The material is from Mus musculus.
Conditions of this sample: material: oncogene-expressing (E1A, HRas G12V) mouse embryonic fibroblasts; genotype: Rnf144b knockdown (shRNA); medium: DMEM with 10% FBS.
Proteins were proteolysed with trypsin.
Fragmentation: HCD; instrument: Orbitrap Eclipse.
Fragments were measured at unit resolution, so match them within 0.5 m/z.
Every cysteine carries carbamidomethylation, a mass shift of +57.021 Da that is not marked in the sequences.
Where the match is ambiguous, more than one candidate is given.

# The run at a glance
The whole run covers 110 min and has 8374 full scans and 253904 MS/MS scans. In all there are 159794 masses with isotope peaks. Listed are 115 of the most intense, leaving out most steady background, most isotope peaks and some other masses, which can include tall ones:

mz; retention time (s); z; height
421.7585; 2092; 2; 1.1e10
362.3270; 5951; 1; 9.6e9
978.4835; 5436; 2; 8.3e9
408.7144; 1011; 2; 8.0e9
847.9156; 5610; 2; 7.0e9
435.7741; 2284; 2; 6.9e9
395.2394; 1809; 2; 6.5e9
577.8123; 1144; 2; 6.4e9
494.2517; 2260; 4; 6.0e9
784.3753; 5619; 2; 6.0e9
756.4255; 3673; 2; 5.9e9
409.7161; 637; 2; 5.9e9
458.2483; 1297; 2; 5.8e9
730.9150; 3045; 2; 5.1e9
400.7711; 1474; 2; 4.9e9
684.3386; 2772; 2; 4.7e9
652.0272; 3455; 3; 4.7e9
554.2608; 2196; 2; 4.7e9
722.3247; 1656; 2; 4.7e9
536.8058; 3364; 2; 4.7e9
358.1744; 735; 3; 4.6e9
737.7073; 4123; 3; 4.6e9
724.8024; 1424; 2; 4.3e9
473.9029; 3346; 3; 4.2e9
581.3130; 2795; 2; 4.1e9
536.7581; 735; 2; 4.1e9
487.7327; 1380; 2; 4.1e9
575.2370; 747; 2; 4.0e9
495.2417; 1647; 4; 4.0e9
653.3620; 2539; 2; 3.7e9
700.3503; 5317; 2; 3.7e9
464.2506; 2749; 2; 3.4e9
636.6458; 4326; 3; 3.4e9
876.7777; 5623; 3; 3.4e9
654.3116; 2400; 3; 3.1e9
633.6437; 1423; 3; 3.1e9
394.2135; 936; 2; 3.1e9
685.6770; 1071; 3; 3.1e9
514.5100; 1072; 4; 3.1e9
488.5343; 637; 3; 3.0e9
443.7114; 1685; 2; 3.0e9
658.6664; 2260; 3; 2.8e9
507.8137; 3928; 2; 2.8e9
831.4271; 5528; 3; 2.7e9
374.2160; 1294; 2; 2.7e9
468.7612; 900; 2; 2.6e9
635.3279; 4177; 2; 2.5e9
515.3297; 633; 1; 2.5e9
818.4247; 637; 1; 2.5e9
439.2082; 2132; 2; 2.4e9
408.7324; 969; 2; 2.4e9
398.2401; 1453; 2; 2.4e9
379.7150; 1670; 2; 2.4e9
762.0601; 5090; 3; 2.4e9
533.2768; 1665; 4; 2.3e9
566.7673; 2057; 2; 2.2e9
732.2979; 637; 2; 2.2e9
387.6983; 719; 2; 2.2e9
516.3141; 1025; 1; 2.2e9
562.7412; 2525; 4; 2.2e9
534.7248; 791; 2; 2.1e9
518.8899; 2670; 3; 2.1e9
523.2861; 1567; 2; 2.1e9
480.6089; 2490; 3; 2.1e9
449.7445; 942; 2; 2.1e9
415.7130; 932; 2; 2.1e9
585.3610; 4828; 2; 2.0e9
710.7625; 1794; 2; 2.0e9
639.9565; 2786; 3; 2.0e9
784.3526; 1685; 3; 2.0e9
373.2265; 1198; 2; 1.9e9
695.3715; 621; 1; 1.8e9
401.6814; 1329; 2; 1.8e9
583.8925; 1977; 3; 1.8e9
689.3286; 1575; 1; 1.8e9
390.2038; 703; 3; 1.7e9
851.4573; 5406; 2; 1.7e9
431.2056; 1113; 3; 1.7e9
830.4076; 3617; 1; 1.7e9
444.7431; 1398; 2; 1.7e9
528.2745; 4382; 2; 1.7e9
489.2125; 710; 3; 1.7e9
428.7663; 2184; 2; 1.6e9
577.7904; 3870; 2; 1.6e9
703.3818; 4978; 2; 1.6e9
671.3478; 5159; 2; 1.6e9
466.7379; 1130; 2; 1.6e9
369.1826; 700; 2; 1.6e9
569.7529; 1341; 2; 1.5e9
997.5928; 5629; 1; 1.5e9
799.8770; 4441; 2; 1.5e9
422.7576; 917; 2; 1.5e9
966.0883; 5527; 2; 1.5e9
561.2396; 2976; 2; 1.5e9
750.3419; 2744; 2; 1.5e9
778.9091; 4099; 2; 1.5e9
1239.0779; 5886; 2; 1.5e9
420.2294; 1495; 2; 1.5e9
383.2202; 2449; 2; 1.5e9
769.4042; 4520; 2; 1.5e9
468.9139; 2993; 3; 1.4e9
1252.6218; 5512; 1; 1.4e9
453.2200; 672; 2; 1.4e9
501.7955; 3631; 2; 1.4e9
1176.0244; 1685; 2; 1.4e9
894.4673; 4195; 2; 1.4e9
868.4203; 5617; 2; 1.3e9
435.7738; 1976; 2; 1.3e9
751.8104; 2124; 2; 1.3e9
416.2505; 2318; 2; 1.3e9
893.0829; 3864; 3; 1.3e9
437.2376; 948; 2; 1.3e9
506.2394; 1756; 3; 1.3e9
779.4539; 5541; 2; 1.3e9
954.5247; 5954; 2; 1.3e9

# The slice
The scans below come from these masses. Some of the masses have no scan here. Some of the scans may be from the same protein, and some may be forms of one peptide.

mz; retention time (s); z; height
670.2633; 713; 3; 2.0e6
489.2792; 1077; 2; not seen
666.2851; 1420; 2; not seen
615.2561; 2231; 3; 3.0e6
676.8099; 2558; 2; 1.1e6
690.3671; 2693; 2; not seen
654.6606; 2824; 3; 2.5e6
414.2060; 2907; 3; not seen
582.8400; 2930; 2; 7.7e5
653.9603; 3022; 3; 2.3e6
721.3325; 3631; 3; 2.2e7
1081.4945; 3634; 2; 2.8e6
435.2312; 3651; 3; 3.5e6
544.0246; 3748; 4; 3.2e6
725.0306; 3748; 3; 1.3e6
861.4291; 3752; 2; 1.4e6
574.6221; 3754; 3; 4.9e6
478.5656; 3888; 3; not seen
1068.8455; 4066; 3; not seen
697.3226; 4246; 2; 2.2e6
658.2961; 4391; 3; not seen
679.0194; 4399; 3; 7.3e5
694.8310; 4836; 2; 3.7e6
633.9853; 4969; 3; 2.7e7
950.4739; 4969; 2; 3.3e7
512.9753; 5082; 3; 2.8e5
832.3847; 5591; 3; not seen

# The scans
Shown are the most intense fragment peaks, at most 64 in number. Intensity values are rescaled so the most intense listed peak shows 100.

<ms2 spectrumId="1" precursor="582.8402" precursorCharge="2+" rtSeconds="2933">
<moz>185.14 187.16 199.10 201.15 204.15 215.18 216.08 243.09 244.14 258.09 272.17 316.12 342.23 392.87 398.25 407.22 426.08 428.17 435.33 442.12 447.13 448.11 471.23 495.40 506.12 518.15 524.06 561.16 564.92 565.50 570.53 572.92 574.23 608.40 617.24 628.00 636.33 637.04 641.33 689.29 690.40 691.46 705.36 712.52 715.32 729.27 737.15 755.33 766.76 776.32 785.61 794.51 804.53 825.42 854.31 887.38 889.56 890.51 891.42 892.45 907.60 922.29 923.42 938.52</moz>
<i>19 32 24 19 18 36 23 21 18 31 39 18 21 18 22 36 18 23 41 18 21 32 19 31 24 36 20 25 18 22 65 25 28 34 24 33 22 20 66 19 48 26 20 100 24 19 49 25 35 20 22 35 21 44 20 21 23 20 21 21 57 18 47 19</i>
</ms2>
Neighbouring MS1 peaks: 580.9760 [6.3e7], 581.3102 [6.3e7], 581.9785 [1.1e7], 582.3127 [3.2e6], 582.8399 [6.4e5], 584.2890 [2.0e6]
ID: EPILAAQAVPR (prob. 0.99)
Labelled peaks:
- a2, 199.10
- y2, 272.17
- b4-H2O, 435.33
- y4, 442.12
- y5, 570.53
- y6, 641.33
- b7-H2O, 705.36
- y7, 712.52
- b8, 794.51
- y8, 825.42
- y9, 938.52

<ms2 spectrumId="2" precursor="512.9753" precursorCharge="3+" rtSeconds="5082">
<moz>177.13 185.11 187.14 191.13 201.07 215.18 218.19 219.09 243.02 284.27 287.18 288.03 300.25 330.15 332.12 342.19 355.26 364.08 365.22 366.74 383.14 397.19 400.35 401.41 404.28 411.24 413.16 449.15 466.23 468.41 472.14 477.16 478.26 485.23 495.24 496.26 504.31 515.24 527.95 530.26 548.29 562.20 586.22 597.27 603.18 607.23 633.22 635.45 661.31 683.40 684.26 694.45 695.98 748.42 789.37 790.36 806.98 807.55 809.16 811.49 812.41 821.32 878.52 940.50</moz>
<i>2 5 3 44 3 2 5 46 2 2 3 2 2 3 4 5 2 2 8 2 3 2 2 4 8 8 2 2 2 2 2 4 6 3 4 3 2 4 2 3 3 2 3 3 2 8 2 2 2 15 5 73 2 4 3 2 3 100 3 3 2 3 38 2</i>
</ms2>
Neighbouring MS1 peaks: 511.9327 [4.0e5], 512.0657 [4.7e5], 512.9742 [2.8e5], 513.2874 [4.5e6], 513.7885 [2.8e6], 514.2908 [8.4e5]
ID: ALVVTLEQPANLLR (prob. 0.90)
Labelled peaks:
- b2, 185.11
- b3, 284.27
- b4-H2O, 365.22
- y3, 401.41
- y4, 515.24
- y5, 586.22
- b6, 597.27
- y6, 683.40
- y6 13C, 684.26
- y7, 811.49
- y8, 940.50

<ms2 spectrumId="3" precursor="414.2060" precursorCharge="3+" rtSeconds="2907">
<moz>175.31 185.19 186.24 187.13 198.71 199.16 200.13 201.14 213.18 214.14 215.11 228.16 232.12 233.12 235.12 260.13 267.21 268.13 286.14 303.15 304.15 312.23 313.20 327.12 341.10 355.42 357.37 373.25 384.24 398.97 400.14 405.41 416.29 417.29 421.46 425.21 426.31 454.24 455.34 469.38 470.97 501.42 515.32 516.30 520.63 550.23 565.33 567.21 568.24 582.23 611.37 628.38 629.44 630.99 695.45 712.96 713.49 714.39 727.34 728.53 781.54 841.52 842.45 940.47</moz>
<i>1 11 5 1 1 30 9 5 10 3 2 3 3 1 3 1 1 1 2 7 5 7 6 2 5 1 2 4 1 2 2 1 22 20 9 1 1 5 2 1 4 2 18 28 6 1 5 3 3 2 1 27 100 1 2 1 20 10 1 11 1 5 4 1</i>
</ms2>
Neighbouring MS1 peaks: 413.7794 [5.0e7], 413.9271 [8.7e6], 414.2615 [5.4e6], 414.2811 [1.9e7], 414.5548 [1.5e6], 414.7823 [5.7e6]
ID: GGPGAGGSATPGAQR (prob. 0.80) / MTAAGPGAAPSPGR (prob. 0.15)
The fragments do not clearly separate these candidates.
Labelled peaks, assuming the first:
- b6++, 199.16
- y2-NH3, 286.14
- y2, 303.15
- b7, 454.24
- b7 13C, 455.34
- y12++, 515.32
- y6, 629.44
- b10-H2O, 695.45
- b10, 713.49
- b10 13C, 714.39

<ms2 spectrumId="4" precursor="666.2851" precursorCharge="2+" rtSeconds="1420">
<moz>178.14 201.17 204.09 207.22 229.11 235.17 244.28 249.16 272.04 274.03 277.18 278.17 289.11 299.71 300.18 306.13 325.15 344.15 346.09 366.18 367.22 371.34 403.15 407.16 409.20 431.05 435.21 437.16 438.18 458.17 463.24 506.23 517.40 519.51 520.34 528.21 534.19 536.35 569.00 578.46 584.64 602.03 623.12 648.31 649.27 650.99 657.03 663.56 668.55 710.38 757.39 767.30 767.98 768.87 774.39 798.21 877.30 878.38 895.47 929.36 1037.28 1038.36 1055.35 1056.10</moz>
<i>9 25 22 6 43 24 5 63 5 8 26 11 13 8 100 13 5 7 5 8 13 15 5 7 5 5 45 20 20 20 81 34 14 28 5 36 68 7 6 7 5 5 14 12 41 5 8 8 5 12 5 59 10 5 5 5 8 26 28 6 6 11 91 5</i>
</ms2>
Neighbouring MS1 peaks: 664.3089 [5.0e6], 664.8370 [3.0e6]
ID: YLCQGSSEEMK (prob. 0.99)
Labelled peaks:
- a2, 249.16
- b2, 277.18
- y2, 278.17
- y3, 407.16
- a3, 409.20
- b3, 437.16
- y9++, 528.21
- y4, 536.35
- y10++, 584.64
- y5, 623.12
- y6, 710.38
- y7, 767.30
- y8-H2O, 877.30
- y8-NH3, 878.38
- y8, 895.47
- y9-NH3, 1038.36
- y9, 1055.35

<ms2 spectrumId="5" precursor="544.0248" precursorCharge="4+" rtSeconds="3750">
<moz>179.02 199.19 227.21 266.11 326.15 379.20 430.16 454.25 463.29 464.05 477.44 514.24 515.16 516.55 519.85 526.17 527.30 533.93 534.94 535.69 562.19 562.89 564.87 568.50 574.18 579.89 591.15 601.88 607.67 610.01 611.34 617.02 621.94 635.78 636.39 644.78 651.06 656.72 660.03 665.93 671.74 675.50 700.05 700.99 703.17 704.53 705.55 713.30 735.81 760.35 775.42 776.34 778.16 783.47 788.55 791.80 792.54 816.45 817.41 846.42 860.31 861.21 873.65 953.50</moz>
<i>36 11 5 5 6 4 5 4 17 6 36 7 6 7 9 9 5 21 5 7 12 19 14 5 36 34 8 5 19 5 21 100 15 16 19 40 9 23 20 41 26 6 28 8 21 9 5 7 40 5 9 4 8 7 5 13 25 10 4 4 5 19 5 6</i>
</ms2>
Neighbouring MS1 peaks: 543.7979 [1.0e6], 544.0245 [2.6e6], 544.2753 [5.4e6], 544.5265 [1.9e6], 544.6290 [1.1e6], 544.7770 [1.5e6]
ID: YSRPAQLHIGFQALHQFC (prob. 0.99)
Labelled peaks:
- y1, 179.02
- y2, 326.15
- a3, 379.20
- y3, 454.25
- b8++, 477.44
- b9++ or y13+++, 533.93
- b10++, 562.19
- b15+++ or y4-NH3, 574.18
- y4, 591.15
- b16+++, 617.02
- b11++, 635.78
- b17+++, 665.93
- b12++, 700.05
- b6, 703.17
- y5, 704.53
- y5 13C, 705.55
- y12++ or b13++, 735.81
- y6, 775.42
- y6 13C, 776.34
- b7, 816.45
- b7 13C, 817.41
- b8, 953.50

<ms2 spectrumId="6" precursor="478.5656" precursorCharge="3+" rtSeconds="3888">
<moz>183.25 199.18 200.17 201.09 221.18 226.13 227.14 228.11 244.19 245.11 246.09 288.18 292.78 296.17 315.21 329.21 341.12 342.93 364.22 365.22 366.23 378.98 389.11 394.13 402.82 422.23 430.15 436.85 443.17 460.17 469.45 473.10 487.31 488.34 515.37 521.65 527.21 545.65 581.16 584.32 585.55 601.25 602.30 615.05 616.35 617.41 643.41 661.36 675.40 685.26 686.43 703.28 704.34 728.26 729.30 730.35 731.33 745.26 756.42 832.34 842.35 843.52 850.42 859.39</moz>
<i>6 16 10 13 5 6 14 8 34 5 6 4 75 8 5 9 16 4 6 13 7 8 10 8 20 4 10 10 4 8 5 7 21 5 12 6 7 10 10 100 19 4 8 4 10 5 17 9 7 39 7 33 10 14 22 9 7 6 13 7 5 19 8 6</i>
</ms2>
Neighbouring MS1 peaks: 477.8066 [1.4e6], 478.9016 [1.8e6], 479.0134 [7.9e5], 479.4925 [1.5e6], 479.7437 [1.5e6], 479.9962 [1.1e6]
ID: KWDN(+0.98)GTFPGWPK (prob. 0.90)
Labelled peaks:
- y2-H2O, 226.13
- y2-NH3, 227.14
- y2, 244.19
- y5++, 292.78
- b2, 315.21
- b3 or y3, 430.15
- y4, 487.31
- y4 13C, 488.34
- b4-H2O, 527.21
- y5, 584.32
- b5, 602.30
- b6-H2O, 685.26
- b6-H2O 13C, 686.43
- b6, 703.28
- b6 13C, 704.34
- b7, 850.42

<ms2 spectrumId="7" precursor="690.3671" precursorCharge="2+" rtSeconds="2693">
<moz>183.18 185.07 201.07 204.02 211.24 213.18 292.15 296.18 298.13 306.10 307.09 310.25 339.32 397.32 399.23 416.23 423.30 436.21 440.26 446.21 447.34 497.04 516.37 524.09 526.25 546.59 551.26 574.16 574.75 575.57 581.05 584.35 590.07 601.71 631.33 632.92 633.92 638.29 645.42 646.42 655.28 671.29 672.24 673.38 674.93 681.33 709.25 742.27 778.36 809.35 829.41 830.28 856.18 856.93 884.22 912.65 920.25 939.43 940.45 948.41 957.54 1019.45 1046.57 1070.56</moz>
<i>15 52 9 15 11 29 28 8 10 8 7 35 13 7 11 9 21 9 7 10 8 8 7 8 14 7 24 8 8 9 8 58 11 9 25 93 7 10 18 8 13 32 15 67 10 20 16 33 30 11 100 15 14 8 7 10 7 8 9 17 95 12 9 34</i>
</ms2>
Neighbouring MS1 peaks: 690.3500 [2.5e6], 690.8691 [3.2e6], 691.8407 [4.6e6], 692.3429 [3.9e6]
ID: DPPLQSASPALQR (prob. 0.99)
Labelled peaks:
- a2, 185.07
- b2, 213.18
- b3-H2O, 292.15
- b3, 310.25
- y3-NH3, 399.23
- y3, 416.23
- b4, 423.30
- b5, 551.26
- y5, 584.35
- y12++, 632.92
- b6, 638.29
- y6, 671.29
- y6 13C, 672.24
- parent-H2O++, 681.33
- b7, 709.25
- y7, 742.27
- b8-H2O, 778.36
- y8, 829.41
- y8 13C, 830.28
- y9-H2O, 939.43
- y9-NH3, 940.45
- y9, 957.54
- y10, 1070.56

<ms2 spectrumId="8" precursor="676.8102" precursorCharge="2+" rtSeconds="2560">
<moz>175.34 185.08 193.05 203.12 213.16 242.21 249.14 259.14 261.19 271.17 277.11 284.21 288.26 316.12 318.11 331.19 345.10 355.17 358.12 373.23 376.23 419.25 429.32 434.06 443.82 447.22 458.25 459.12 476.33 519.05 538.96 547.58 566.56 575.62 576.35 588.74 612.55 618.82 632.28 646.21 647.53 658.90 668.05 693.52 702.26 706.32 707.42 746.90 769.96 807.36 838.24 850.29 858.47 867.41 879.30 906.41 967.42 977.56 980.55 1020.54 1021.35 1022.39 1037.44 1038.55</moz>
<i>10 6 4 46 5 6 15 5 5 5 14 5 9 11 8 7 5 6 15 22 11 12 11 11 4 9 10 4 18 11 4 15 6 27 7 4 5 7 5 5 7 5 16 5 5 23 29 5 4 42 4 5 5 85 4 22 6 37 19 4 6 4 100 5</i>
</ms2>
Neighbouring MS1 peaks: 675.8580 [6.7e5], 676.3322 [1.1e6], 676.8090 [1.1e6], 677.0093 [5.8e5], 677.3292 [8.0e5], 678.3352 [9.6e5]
ID: MALGICCAGTGNK (prob. 0.99)
Labelled peaks:
- b2-H2O, 185.08
- b2, 203.12
- y2, 261.19
- a3, 288.26
- b3, 316.12
- y3, 318.11
- b4-H2O, 355.17
- b4, 373.23
- y4, 419.25
- y5-H2O or a5, 458.25
- y5, 476.33
- b6, 646.21
- parent-H2O++, 668.05
- y7, 707.42
- y8-NH3, 850.29
- y8, 867.41
- a9, 906.41
- y9, 980.55
- y10-NH3, 1020.54
- y10, 1037.44
- y10 13C, 1038.55

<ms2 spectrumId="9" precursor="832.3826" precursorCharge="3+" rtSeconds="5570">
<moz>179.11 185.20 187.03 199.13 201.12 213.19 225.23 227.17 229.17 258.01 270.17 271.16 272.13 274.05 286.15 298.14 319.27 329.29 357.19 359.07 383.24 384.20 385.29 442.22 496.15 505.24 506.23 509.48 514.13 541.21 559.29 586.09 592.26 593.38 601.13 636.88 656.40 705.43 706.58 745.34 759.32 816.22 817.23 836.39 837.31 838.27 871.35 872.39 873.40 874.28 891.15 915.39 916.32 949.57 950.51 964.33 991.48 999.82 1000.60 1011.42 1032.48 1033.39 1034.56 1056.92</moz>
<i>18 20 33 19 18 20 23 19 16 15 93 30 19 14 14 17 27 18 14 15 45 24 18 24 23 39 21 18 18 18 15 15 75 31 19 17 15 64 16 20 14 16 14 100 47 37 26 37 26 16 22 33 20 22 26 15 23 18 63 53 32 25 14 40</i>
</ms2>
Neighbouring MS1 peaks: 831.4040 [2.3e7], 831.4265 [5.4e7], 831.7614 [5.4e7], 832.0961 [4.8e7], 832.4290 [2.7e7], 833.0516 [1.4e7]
ID: AEGSDVANAVLDGADCIMLSGETAK picked at isotope +1 (prob. 0.90)
Labelled peaks:
- b2 or y2-NH3, 201.12
- b3, 258.01
- y3, 319.27
- y5, 505.24
- b6-H2O, 541.21
- b6, 559.29
- y6, 592.26
- y6 13C, 593.38
- y7, 705.43
- y7 13C, 706.58
- y8, 836.39
- y8 13C, 837.31
- y9, 949.57

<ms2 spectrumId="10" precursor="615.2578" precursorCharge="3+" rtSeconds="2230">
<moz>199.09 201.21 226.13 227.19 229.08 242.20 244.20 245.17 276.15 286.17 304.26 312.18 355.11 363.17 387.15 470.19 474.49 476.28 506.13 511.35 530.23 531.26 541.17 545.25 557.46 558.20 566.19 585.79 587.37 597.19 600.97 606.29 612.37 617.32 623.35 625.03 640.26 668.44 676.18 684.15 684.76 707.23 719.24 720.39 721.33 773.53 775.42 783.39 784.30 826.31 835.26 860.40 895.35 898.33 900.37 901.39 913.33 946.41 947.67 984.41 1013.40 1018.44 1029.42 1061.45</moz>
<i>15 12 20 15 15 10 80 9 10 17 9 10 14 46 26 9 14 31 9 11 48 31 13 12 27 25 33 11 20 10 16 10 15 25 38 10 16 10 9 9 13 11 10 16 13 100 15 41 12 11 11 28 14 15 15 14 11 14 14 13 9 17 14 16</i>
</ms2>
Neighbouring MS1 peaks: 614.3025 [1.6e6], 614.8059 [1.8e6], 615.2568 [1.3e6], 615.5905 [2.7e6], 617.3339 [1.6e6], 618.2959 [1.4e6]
ID: LKDEDDDDDCFISEK (prob. 0.99)
Labelled peaks:
- b2, 242.20
- y2, 276.15
- y5++, 312.18
- y3, 363.17
- y4, 476.28
- y5-NH3, 606.29
- y5, 623.35
- b11++, 684.76
- y6, 783.39
- y6 13C, 784.30
- y7, 898.33
- b8, 946.41
- y8, 1013.40
- b9, 1061.45

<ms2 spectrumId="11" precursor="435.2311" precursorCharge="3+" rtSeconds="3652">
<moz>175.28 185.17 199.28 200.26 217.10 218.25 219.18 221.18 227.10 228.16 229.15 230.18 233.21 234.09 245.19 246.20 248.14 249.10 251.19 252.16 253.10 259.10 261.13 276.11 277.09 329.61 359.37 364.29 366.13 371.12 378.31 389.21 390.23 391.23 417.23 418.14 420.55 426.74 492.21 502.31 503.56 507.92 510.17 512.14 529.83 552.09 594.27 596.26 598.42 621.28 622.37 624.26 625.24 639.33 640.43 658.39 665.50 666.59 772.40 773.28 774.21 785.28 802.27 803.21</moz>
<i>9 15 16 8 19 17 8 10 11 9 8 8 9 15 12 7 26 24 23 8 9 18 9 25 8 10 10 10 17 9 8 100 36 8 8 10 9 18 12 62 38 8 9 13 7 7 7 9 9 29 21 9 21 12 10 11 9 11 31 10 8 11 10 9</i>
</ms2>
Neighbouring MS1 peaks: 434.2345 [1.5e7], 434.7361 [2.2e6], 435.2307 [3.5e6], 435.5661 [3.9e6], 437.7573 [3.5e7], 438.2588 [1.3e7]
ID: IHDWSYLITR (prob. 0.99)
Labelled peaks:
- b2, 251.19
- y2-NH3, 259.10
- y2, 276.11
- b3, 366.13
- y3, 389.21
- y3 13C, 390.23
- y4, 502.31
- b4, 552.09
- y9++, 596.26
- b5-H2O, 621.28
- b5, 639.33
- b6, 802.27

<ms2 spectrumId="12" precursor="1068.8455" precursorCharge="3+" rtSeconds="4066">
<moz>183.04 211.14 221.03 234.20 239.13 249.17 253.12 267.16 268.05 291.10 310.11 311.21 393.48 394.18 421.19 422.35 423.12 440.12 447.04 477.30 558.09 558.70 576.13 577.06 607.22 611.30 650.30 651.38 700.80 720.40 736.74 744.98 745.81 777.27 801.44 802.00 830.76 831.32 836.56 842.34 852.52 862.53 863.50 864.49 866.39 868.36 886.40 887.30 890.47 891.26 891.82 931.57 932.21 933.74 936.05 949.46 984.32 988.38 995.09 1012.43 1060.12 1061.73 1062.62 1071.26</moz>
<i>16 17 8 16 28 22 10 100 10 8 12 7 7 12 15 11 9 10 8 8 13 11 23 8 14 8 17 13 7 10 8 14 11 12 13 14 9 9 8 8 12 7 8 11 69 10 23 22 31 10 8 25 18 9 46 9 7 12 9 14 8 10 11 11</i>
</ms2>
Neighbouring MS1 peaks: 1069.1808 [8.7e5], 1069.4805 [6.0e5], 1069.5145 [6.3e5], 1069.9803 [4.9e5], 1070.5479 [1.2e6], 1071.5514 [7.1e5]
ID: RSPEHLGLPQSQSALEMPN(+0.98)GSTPGGPISSGSQ (prob. 0.90)
Labelled peaks:
- y2, 234.20
- y3, 291.10
- y5-H2O, 447.04
- b5, 607.22
- b6, 720.40
- b14++, 744.98
- b7, 777.27
- b15++, 801.44
- a8, 862.53
- b16++, 866.39
- y10-H2O, 868.36
- y10, 886.40
- b8, 890.47
- b17++, 931.57

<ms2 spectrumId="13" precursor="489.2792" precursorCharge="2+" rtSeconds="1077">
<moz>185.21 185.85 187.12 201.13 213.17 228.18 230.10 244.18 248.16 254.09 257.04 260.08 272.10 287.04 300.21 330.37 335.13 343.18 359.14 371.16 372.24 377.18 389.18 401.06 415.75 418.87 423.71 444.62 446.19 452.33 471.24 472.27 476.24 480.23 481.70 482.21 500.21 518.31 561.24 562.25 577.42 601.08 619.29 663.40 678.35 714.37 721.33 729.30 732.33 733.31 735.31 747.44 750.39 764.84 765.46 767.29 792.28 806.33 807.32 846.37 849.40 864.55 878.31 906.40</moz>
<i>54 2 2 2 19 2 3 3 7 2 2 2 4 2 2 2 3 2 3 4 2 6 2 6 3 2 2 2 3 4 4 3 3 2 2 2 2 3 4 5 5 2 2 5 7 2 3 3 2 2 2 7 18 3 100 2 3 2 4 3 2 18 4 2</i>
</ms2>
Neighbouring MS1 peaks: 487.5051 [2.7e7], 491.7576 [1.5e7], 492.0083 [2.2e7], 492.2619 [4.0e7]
ID: IVSTTVETK (prob. 0.99)
Labelled peaks:
- a2, 185.21
- b2, 213.17
- y2, 248.16
- a3, 272.10
- b3, 300.21
- y3-H2O, 359.14
- y3, 377.18
- y4, 476.24
- y6, 678.35
- y7-H2O, 747.44
- y7, 765.46
- y8-H2O, 846.37
- y8, 864.55

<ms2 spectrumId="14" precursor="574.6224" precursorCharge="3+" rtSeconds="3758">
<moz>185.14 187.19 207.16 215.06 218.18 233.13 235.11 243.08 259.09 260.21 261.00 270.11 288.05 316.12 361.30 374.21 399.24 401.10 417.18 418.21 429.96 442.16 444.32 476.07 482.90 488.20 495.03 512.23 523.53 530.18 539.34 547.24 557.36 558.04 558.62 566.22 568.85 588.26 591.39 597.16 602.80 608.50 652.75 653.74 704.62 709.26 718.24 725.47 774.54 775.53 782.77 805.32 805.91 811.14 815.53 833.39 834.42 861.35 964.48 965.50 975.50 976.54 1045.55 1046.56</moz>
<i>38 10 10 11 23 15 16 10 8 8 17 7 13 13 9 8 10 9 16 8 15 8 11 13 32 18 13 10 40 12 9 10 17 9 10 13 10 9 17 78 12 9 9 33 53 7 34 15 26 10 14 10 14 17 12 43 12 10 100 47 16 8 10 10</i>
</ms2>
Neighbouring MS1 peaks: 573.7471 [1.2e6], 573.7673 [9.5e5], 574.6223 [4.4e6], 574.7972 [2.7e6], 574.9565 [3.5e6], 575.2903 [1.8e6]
ID: TGEEIFGTIGMRPN(+0.98)AK (prob. 0.90)
Labelled peaks:
- y2, 218.18
- b3-H2O, 270.11
- b3, 288.05
- b4-H2O, 399.24
- b4, 417.18
- y8++, 444.32
- y9++, 495.03
- b5-H2O, 512.23
- y10++, 523.53
- b5, 530.18
- y11++, 597.16
- y12++, 653.74
- y13++, 718.24
- y7, 774.54
- y7 13C, 775.53
- y14++, 782.77
- y15++, 811.14
- y10, 1045.55

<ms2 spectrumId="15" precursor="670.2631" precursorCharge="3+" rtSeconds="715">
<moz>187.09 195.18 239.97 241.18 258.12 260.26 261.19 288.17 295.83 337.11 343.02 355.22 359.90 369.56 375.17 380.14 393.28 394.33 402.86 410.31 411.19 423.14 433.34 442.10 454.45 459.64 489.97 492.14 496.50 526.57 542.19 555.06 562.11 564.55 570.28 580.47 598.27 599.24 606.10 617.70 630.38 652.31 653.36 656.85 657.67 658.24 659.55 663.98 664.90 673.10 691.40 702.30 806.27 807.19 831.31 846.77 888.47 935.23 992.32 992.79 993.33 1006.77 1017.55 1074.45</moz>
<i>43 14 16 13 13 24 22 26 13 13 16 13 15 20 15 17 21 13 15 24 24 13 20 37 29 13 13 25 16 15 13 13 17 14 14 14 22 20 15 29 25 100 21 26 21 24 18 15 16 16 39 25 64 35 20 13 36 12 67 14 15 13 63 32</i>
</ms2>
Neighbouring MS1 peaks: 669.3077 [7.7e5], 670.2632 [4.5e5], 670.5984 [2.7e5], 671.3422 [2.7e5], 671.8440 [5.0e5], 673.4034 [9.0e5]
ID: KEEGEEEGEGEDEEEER (prob. 0.99)
Labelled peaks:
- b2, 258.12
- y3, 433.34
- y4, 562.11
- y5, 691.40
- b6, 702.30
- y6, 806.27
- y6 13C, 807.19
- b7, 831.31
- b8, 888.47
- y7, 935.23
- y8, 992.32
- b9, 1017.55
- b10, 1074.45

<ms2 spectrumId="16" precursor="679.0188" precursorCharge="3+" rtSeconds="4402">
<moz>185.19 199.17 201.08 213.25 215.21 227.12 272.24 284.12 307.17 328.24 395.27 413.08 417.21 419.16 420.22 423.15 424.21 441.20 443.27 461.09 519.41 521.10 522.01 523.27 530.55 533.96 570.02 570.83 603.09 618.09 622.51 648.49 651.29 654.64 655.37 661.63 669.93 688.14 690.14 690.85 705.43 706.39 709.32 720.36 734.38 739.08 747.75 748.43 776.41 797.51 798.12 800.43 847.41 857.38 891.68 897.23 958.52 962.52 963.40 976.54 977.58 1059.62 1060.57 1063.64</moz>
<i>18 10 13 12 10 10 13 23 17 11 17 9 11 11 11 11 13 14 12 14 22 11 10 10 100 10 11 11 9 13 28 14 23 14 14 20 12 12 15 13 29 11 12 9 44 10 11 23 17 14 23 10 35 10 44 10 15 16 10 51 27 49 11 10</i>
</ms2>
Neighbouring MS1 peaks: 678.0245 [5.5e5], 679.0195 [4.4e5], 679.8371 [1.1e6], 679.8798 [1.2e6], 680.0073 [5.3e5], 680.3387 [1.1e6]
ID: KFEESLLEPADASVVLCK (prob. 0.99)
Labelled peaks:
- y2, 307.17
- y3, 420.22
- b7++, 424.21
- y4, 519.41
- y10++, 530.55
- y12++, 651.29
- y6, 705.43
- y6 13C, 706.39
- b13++, 709.32
- b6, 734.38
- y7, 776.41
- b7, 847.41
- y8, 891.68
- b8-H2O, 958.52
- y9, 962.52
- y9 13C, 963.40
- b8, 976.54
- b8 13C, 977.58
- y10, 1059.62
- y10 13C, 1060.57

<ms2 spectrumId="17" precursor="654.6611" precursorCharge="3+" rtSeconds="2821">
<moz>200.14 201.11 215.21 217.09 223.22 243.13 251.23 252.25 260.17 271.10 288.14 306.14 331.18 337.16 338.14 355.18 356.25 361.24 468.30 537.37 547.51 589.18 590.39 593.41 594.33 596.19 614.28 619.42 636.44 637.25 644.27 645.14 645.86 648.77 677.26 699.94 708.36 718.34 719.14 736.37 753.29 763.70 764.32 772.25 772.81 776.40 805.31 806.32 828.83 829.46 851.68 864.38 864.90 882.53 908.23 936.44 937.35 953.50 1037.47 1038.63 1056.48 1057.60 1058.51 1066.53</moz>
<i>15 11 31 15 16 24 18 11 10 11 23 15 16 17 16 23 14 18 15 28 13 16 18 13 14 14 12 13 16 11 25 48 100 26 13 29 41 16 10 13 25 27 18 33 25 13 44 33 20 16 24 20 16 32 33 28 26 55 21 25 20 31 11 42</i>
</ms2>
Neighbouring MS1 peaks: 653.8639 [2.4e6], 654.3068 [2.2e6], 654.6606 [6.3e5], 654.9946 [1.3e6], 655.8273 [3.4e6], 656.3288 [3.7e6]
ID: FSALQQTLPAENTDN(+0.98)RR (prob. 0.60) / FSALQQTLPAEN(+0.98)TDNRR (prob. 0.30)
Same sequence; the site is what is uncertain.
Labelled peaks, assuming the first:
- b2-H2O, 217.09
- b3-H2O, 288.14
- b3, 306.14
- y2, 331.18
- y9++, 537.37
- y11++ or y5-H2O, 644.27
- parent-H2O+++, 648.77
- y12++, 708.36
- y13++, 772.25
- y6 or b7, 776.40
- y14++, 828.83
- y15++, 864.38
- y16++, 908.23
- b10, 1057.60
- b10 13C, 1058.51

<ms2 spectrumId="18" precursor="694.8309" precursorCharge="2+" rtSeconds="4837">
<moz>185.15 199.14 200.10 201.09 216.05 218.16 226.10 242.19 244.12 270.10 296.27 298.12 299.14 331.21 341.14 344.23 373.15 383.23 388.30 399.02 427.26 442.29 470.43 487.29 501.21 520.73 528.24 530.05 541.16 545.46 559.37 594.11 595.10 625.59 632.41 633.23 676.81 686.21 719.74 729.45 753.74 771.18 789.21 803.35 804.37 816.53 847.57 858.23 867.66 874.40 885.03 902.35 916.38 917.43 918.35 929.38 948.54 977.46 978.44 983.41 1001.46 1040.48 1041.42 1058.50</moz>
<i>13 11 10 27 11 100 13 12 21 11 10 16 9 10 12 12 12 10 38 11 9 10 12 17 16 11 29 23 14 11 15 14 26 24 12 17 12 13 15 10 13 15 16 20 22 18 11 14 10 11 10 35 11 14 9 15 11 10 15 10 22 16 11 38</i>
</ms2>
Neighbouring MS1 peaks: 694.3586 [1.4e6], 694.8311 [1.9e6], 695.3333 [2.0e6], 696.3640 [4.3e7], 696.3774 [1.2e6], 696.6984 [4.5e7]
ID: NEEDATELVGLAQ (prob. 0.99)
Labelled peaks:
- y2-NH3, 201.09
- a2, 216.05
- y2, 218.16
- b2-H2O, 226.10
- b2, 244.12
- y3, 331.21
- b3, 373.15
- y4, 388.30
- y5, 487.29
- b5-H2O, 541.16
- b5, 559.37
- y7, 729.45
- b8, 902.35
- b9-H2O, 983.41
- b9, 1001.46
- b10-H2O, 1040.48
- b10, 1058.50

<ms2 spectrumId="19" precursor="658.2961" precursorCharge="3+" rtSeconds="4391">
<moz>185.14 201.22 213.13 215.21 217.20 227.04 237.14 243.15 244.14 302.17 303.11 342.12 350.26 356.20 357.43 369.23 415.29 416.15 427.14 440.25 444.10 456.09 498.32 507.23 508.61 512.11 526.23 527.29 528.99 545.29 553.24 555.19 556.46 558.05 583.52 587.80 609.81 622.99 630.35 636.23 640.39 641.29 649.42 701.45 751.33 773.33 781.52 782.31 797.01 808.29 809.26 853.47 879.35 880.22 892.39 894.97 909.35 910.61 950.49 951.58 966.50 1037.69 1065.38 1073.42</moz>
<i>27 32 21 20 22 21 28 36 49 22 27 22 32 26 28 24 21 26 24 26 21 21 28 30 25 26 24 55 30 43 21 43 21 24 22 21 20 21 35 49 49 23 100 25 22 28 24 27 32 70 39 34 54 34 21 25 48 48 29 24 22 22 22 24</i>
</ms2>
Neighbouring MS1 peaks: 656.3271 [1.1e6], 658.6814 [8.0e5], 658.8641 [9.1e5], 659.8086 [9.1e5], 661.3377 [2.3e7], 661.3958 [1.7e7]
ID: MLENYEEIAAGDEGQFR picked at isotope +1 (prob. 0.80) / MLEN(+0.98)YEEIAAGDEGQFR (prob. 0.10)
The extra dalton could be deamidation or an isotope peak.
Labelled peaks, assuming the first:
- a2, 217.20
- b3-H2O, 356.20
- y8++, 440.25
- y4, 507.23
- y5, 636.23
- y6, 751.33
- y7, 808.29
- y7 13C, 809.26
- y8, 879.35
- y8 13C, 880.22
- b7, 909.35
- y9, 950.49

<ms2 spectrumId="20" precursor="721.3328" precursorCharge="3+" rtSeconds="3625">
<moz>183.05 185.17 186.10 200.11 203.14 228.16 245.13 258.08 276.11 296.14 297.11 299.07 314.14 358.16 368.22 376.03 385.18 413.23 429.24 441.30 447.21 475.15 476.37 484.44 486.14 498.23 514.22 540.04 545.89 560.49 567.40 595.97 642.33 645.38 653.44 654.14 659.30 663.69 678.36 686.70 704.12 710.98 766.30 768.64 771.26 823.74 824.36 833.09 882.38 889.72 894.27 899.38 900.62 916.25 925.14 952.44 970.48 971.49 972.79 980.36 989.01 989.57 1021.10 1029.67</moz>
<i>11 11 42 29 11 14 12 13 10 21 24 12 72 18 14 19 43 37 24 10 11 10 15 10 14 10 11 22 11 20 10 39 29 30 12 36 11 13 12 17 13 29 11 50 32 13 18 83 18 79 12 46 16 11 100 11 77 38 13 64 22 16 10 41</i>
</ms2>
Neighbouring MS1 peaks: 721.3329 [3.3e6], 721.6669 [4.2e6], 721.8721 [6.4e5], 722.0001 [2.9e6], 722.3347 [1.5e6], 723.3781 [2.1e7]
ID: NAQAIEDMVGYAQETQHEK (prob. 0.99)
Labelled peaks:
- b2, 186.10
- y2, 276.11
- b3-H2O, 296.14
- b3-NH3, 297.11
- b3, 314.14
- b4, 385.18
- y3, 413.23
- b5, 498.23
- y9++, 567.40
- y10++, 595.97
- y5, 642.33
- y11++, 645.38
- y12++, 710.98
- y13++, 768.64
- y6, 771.26
- y14++, 833.09
- y7-NH3, 882.38
- y15++, 889.72
- y7, 899.38
- y16++, 925.14
- y8-H2O, 952.44
- y8, 970.48
- y8 13C, 971.49
- y17++, 989.01

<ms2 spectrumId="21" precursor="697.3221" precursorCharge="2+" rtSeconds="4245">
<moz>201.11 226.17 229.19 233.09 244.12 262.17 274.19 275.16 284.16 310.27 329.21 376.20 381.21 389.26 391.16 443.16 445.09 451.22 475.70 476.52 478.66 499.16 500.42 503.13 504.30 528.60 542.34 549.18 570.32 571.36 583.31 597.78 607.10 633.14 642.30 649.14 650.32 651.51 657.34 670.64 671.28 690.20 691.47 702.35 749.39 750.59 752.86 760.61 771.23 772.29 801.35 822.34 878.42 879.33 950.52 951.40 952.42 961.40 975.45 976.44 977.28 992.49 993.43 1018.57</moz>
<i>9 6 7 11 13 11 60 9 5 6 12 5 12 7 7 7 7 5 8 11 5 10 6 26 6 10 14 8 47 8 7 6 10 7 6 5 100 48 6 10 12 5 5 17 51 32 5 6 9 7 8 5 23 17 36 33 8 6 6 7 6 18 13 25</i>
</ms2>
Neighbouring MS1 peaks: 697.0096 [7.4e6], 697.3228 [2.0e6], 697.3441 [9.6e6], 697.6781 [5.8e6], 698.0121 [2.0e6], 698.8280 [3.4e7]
ID: DIFGCVCVNPGR (prob. 0.90)
Labelled peaks:
- a2, 201.11
- b2, 229.19
- y3, 329.21
- b3, 376.20
- y4, 443.16
- y5, 542.34
- y10++, 583.31
- y6, 702.35
- y7, 801.35
- y8, 961.40
- y9, 1018.57

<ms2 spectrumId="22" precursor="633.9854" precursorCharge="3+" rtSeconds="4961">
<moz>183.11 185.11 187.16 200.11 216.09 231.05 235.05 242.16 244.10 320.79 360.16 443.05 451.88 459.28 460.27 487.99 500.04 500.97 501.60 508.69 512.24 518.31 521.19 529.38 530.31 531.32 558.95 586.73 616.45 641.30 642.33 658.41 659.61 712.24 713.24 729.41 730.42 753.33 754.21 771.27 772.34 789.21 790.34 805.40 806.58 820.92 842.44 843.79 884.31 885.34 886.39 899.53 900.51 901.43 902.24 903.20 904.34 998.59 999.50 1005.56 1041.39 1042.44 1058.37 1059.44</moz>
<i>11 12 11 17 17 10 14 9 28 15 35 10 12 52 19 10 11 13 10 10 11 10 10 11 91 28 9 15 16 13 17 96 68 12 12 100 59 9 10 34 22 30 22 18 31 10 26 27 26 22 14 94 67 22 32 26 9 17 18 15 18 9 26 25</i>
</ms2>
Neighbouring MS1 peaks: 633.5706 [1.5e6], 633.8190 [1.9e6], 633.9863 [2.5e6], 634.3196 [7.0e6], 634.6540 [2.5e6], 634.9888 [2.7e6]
Relative to scan 18, the neutral mass is about 511.29 Da heavier. The peaks in common include that scan's b2 and b8. Moved by the same mass: scan 18's y2 to 729.41 (y7 here), y3 to 842.44 (y8 here), y4 to 899.53 (y9 here), y5 to 998.59 (y10 here).
ID: NEEDATELVGLAQAVNAR (prob. 0.99)
Labelled peaks:
- a2, 216.09
- b2, 244.10
- y3, 360.16
- y4, 459.28
- y4 13C, 460.27
- y10++, 500.04
- y5, 530.31
- y5 13C, 531.32
- y6-NH3, 641.30
- y6, 658.41
- y7, 729.41
- y7 13C, 730.42
- b7-H2O or b15++, 771.27
- b7, 789.21
- y8, 842.44
- y9, 899.53
- y9 13C, 900.51
- b8, 902.24
- y10, 998.59

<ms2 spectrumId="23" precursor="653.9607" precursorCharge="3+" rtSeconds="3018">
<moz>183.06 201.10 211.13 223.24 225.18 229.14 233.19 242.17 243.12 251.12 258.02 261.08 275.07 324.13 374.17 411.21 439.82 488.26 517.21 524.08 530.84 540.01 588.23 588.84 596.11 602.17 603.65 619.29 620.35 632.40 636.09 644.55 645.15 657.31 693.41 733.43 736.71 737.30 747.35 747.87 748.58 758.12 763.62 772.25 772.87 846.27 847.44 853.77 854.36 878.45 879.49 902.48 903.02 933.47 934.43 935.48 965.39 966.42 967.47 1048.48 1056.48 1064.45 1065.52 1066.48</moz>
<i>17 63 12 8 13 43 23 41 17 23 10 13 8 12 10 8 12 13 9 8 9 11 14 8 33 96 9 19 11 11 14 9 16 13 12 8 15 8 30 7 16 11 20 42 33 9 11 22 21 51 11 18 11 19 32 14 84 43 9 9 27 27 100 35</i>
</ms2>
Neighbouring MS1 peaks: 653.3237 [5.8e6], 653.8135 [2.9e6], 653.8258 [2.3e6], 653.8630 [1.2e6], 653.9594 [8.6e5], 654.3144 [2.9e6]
ID: GVPYASCTDNHTFSTFR (prob. 0.99)
Labelled peaks:
- b5, 488.26
- y15+++ or b11++, 602.17
- y5, 657.31
- y11++, 693.41
- y12++, 736.71
- y13++, 772.25
- y14++, 853.77
- y15++, 902.48
- b10, 1065.52
- b10 13C, 1066.48

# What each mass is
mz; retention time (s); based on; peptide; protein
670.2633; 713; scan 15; KEEGEEEGEGEDEEEER; Cul7
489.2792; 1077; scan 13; IVSTTVETK; Gdi2
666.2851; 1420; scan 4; YLCQGSSEEMK; Cul7
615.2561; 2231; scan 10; LKDEDDDDDCFISEK; Smchd1
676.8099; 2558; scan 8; MALGICCAGTGNK; Psmd1
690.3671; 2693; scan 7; DPPLQSASPALQR; Cul7
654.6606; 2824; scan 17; FSALQQTLPAENTDN(+0.98)RR (site uncertain); Eif4g1
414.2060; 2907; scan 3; GGPGAGGSATPGAQR (uncertain); Xkr6, if the peptide is right
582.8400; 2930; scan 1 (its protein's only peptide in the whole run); EPILAAQAVPR; Naa80 (rests on one peptide)
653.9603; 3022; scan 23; GVPYASCTDNHTFSTFR; Cul7
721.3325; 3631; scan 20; NAQAIEDMVGYAQETQHEK; Psmd1
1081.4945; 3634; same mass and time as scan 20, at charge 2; NAQAIEDMVGYAQETQHEK; Psmd1
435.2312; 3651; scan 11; IHDWSYLITR; Cul7
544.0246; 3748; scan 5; YSRPAQLHIGFQALHQFC; Uba1
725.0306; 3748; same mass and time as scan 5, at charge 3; YSRPAQLHIGFQALHQFC; Uba1
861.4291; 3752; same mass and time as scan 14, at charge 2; TGEEIFGTIGMRPN(+0.98)AK; Prmt1
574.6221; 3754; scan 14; TGEEIFGTIGMRPN(+0.98)AK; Prmt1
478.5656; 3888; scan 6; KWDN(+0.98)GTFPGWPK; Sf3a3
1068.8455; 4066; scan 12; RSPEHLGLPQSQSALEMPN(+0.98)GSTPGGPISSGSQ; Ppp6r1
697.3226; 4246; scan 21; DIFGCVCVNPGR; Pola2
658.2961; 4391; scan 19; MLENYEEIAAGDEGQFR picked at isotope +1 (uncertain); Cul7
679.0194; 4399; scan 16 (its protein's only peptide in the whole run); KFEESLLEPADASVVLCK; Fignl1 (rests on one peptide)
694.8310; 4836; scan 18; NEEDATELVGLAQ; Uba1
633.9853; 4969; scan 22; NEEDATELVGLAQAVNAR; Uba1
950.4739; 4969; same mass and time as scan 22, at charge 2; NEEDATELVGLAQAVNAR; Uba1
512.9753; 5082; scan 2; ALVVTLEQPANLLR; Eif4g1
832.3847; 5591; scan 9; AEGSDVANAVLDGADCIMLSGETAK picked at isotope +1; Pkm

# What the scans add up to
- Scans 2 and 17: 2 peptides of Eukaryotic translation initiation factor 4 gamma 1 (Eif4g1, Q6NZJ6). These scans cover residues 1125-1141 and 1530-1543 of its 1600 residues.
- Scans 4, 7, 11, 15, 19 and 23: 6 peptides of Cullin-7 (Cul7, Q8VE73). These scans cover residues 374-390, 590-602, 805-815, 1103-1112, 1355-1371 and 1673-1689 of its 1689 residues.
- Scans 5, 18 and 22: 3 peptides of Ubiquitin-like modifier-activating enzyme 1 (Uba1, Q02053). These scans cover residues 323-340 and 351-368 of its 1058 residues.
- Scans 8 and 20: 2 peptides of 26S proteasome non-ATPase regulatory subunit 1 (Psmd1, Q3TXS7). These scans cover residues 525-543 and 654-666 of its 953 residues.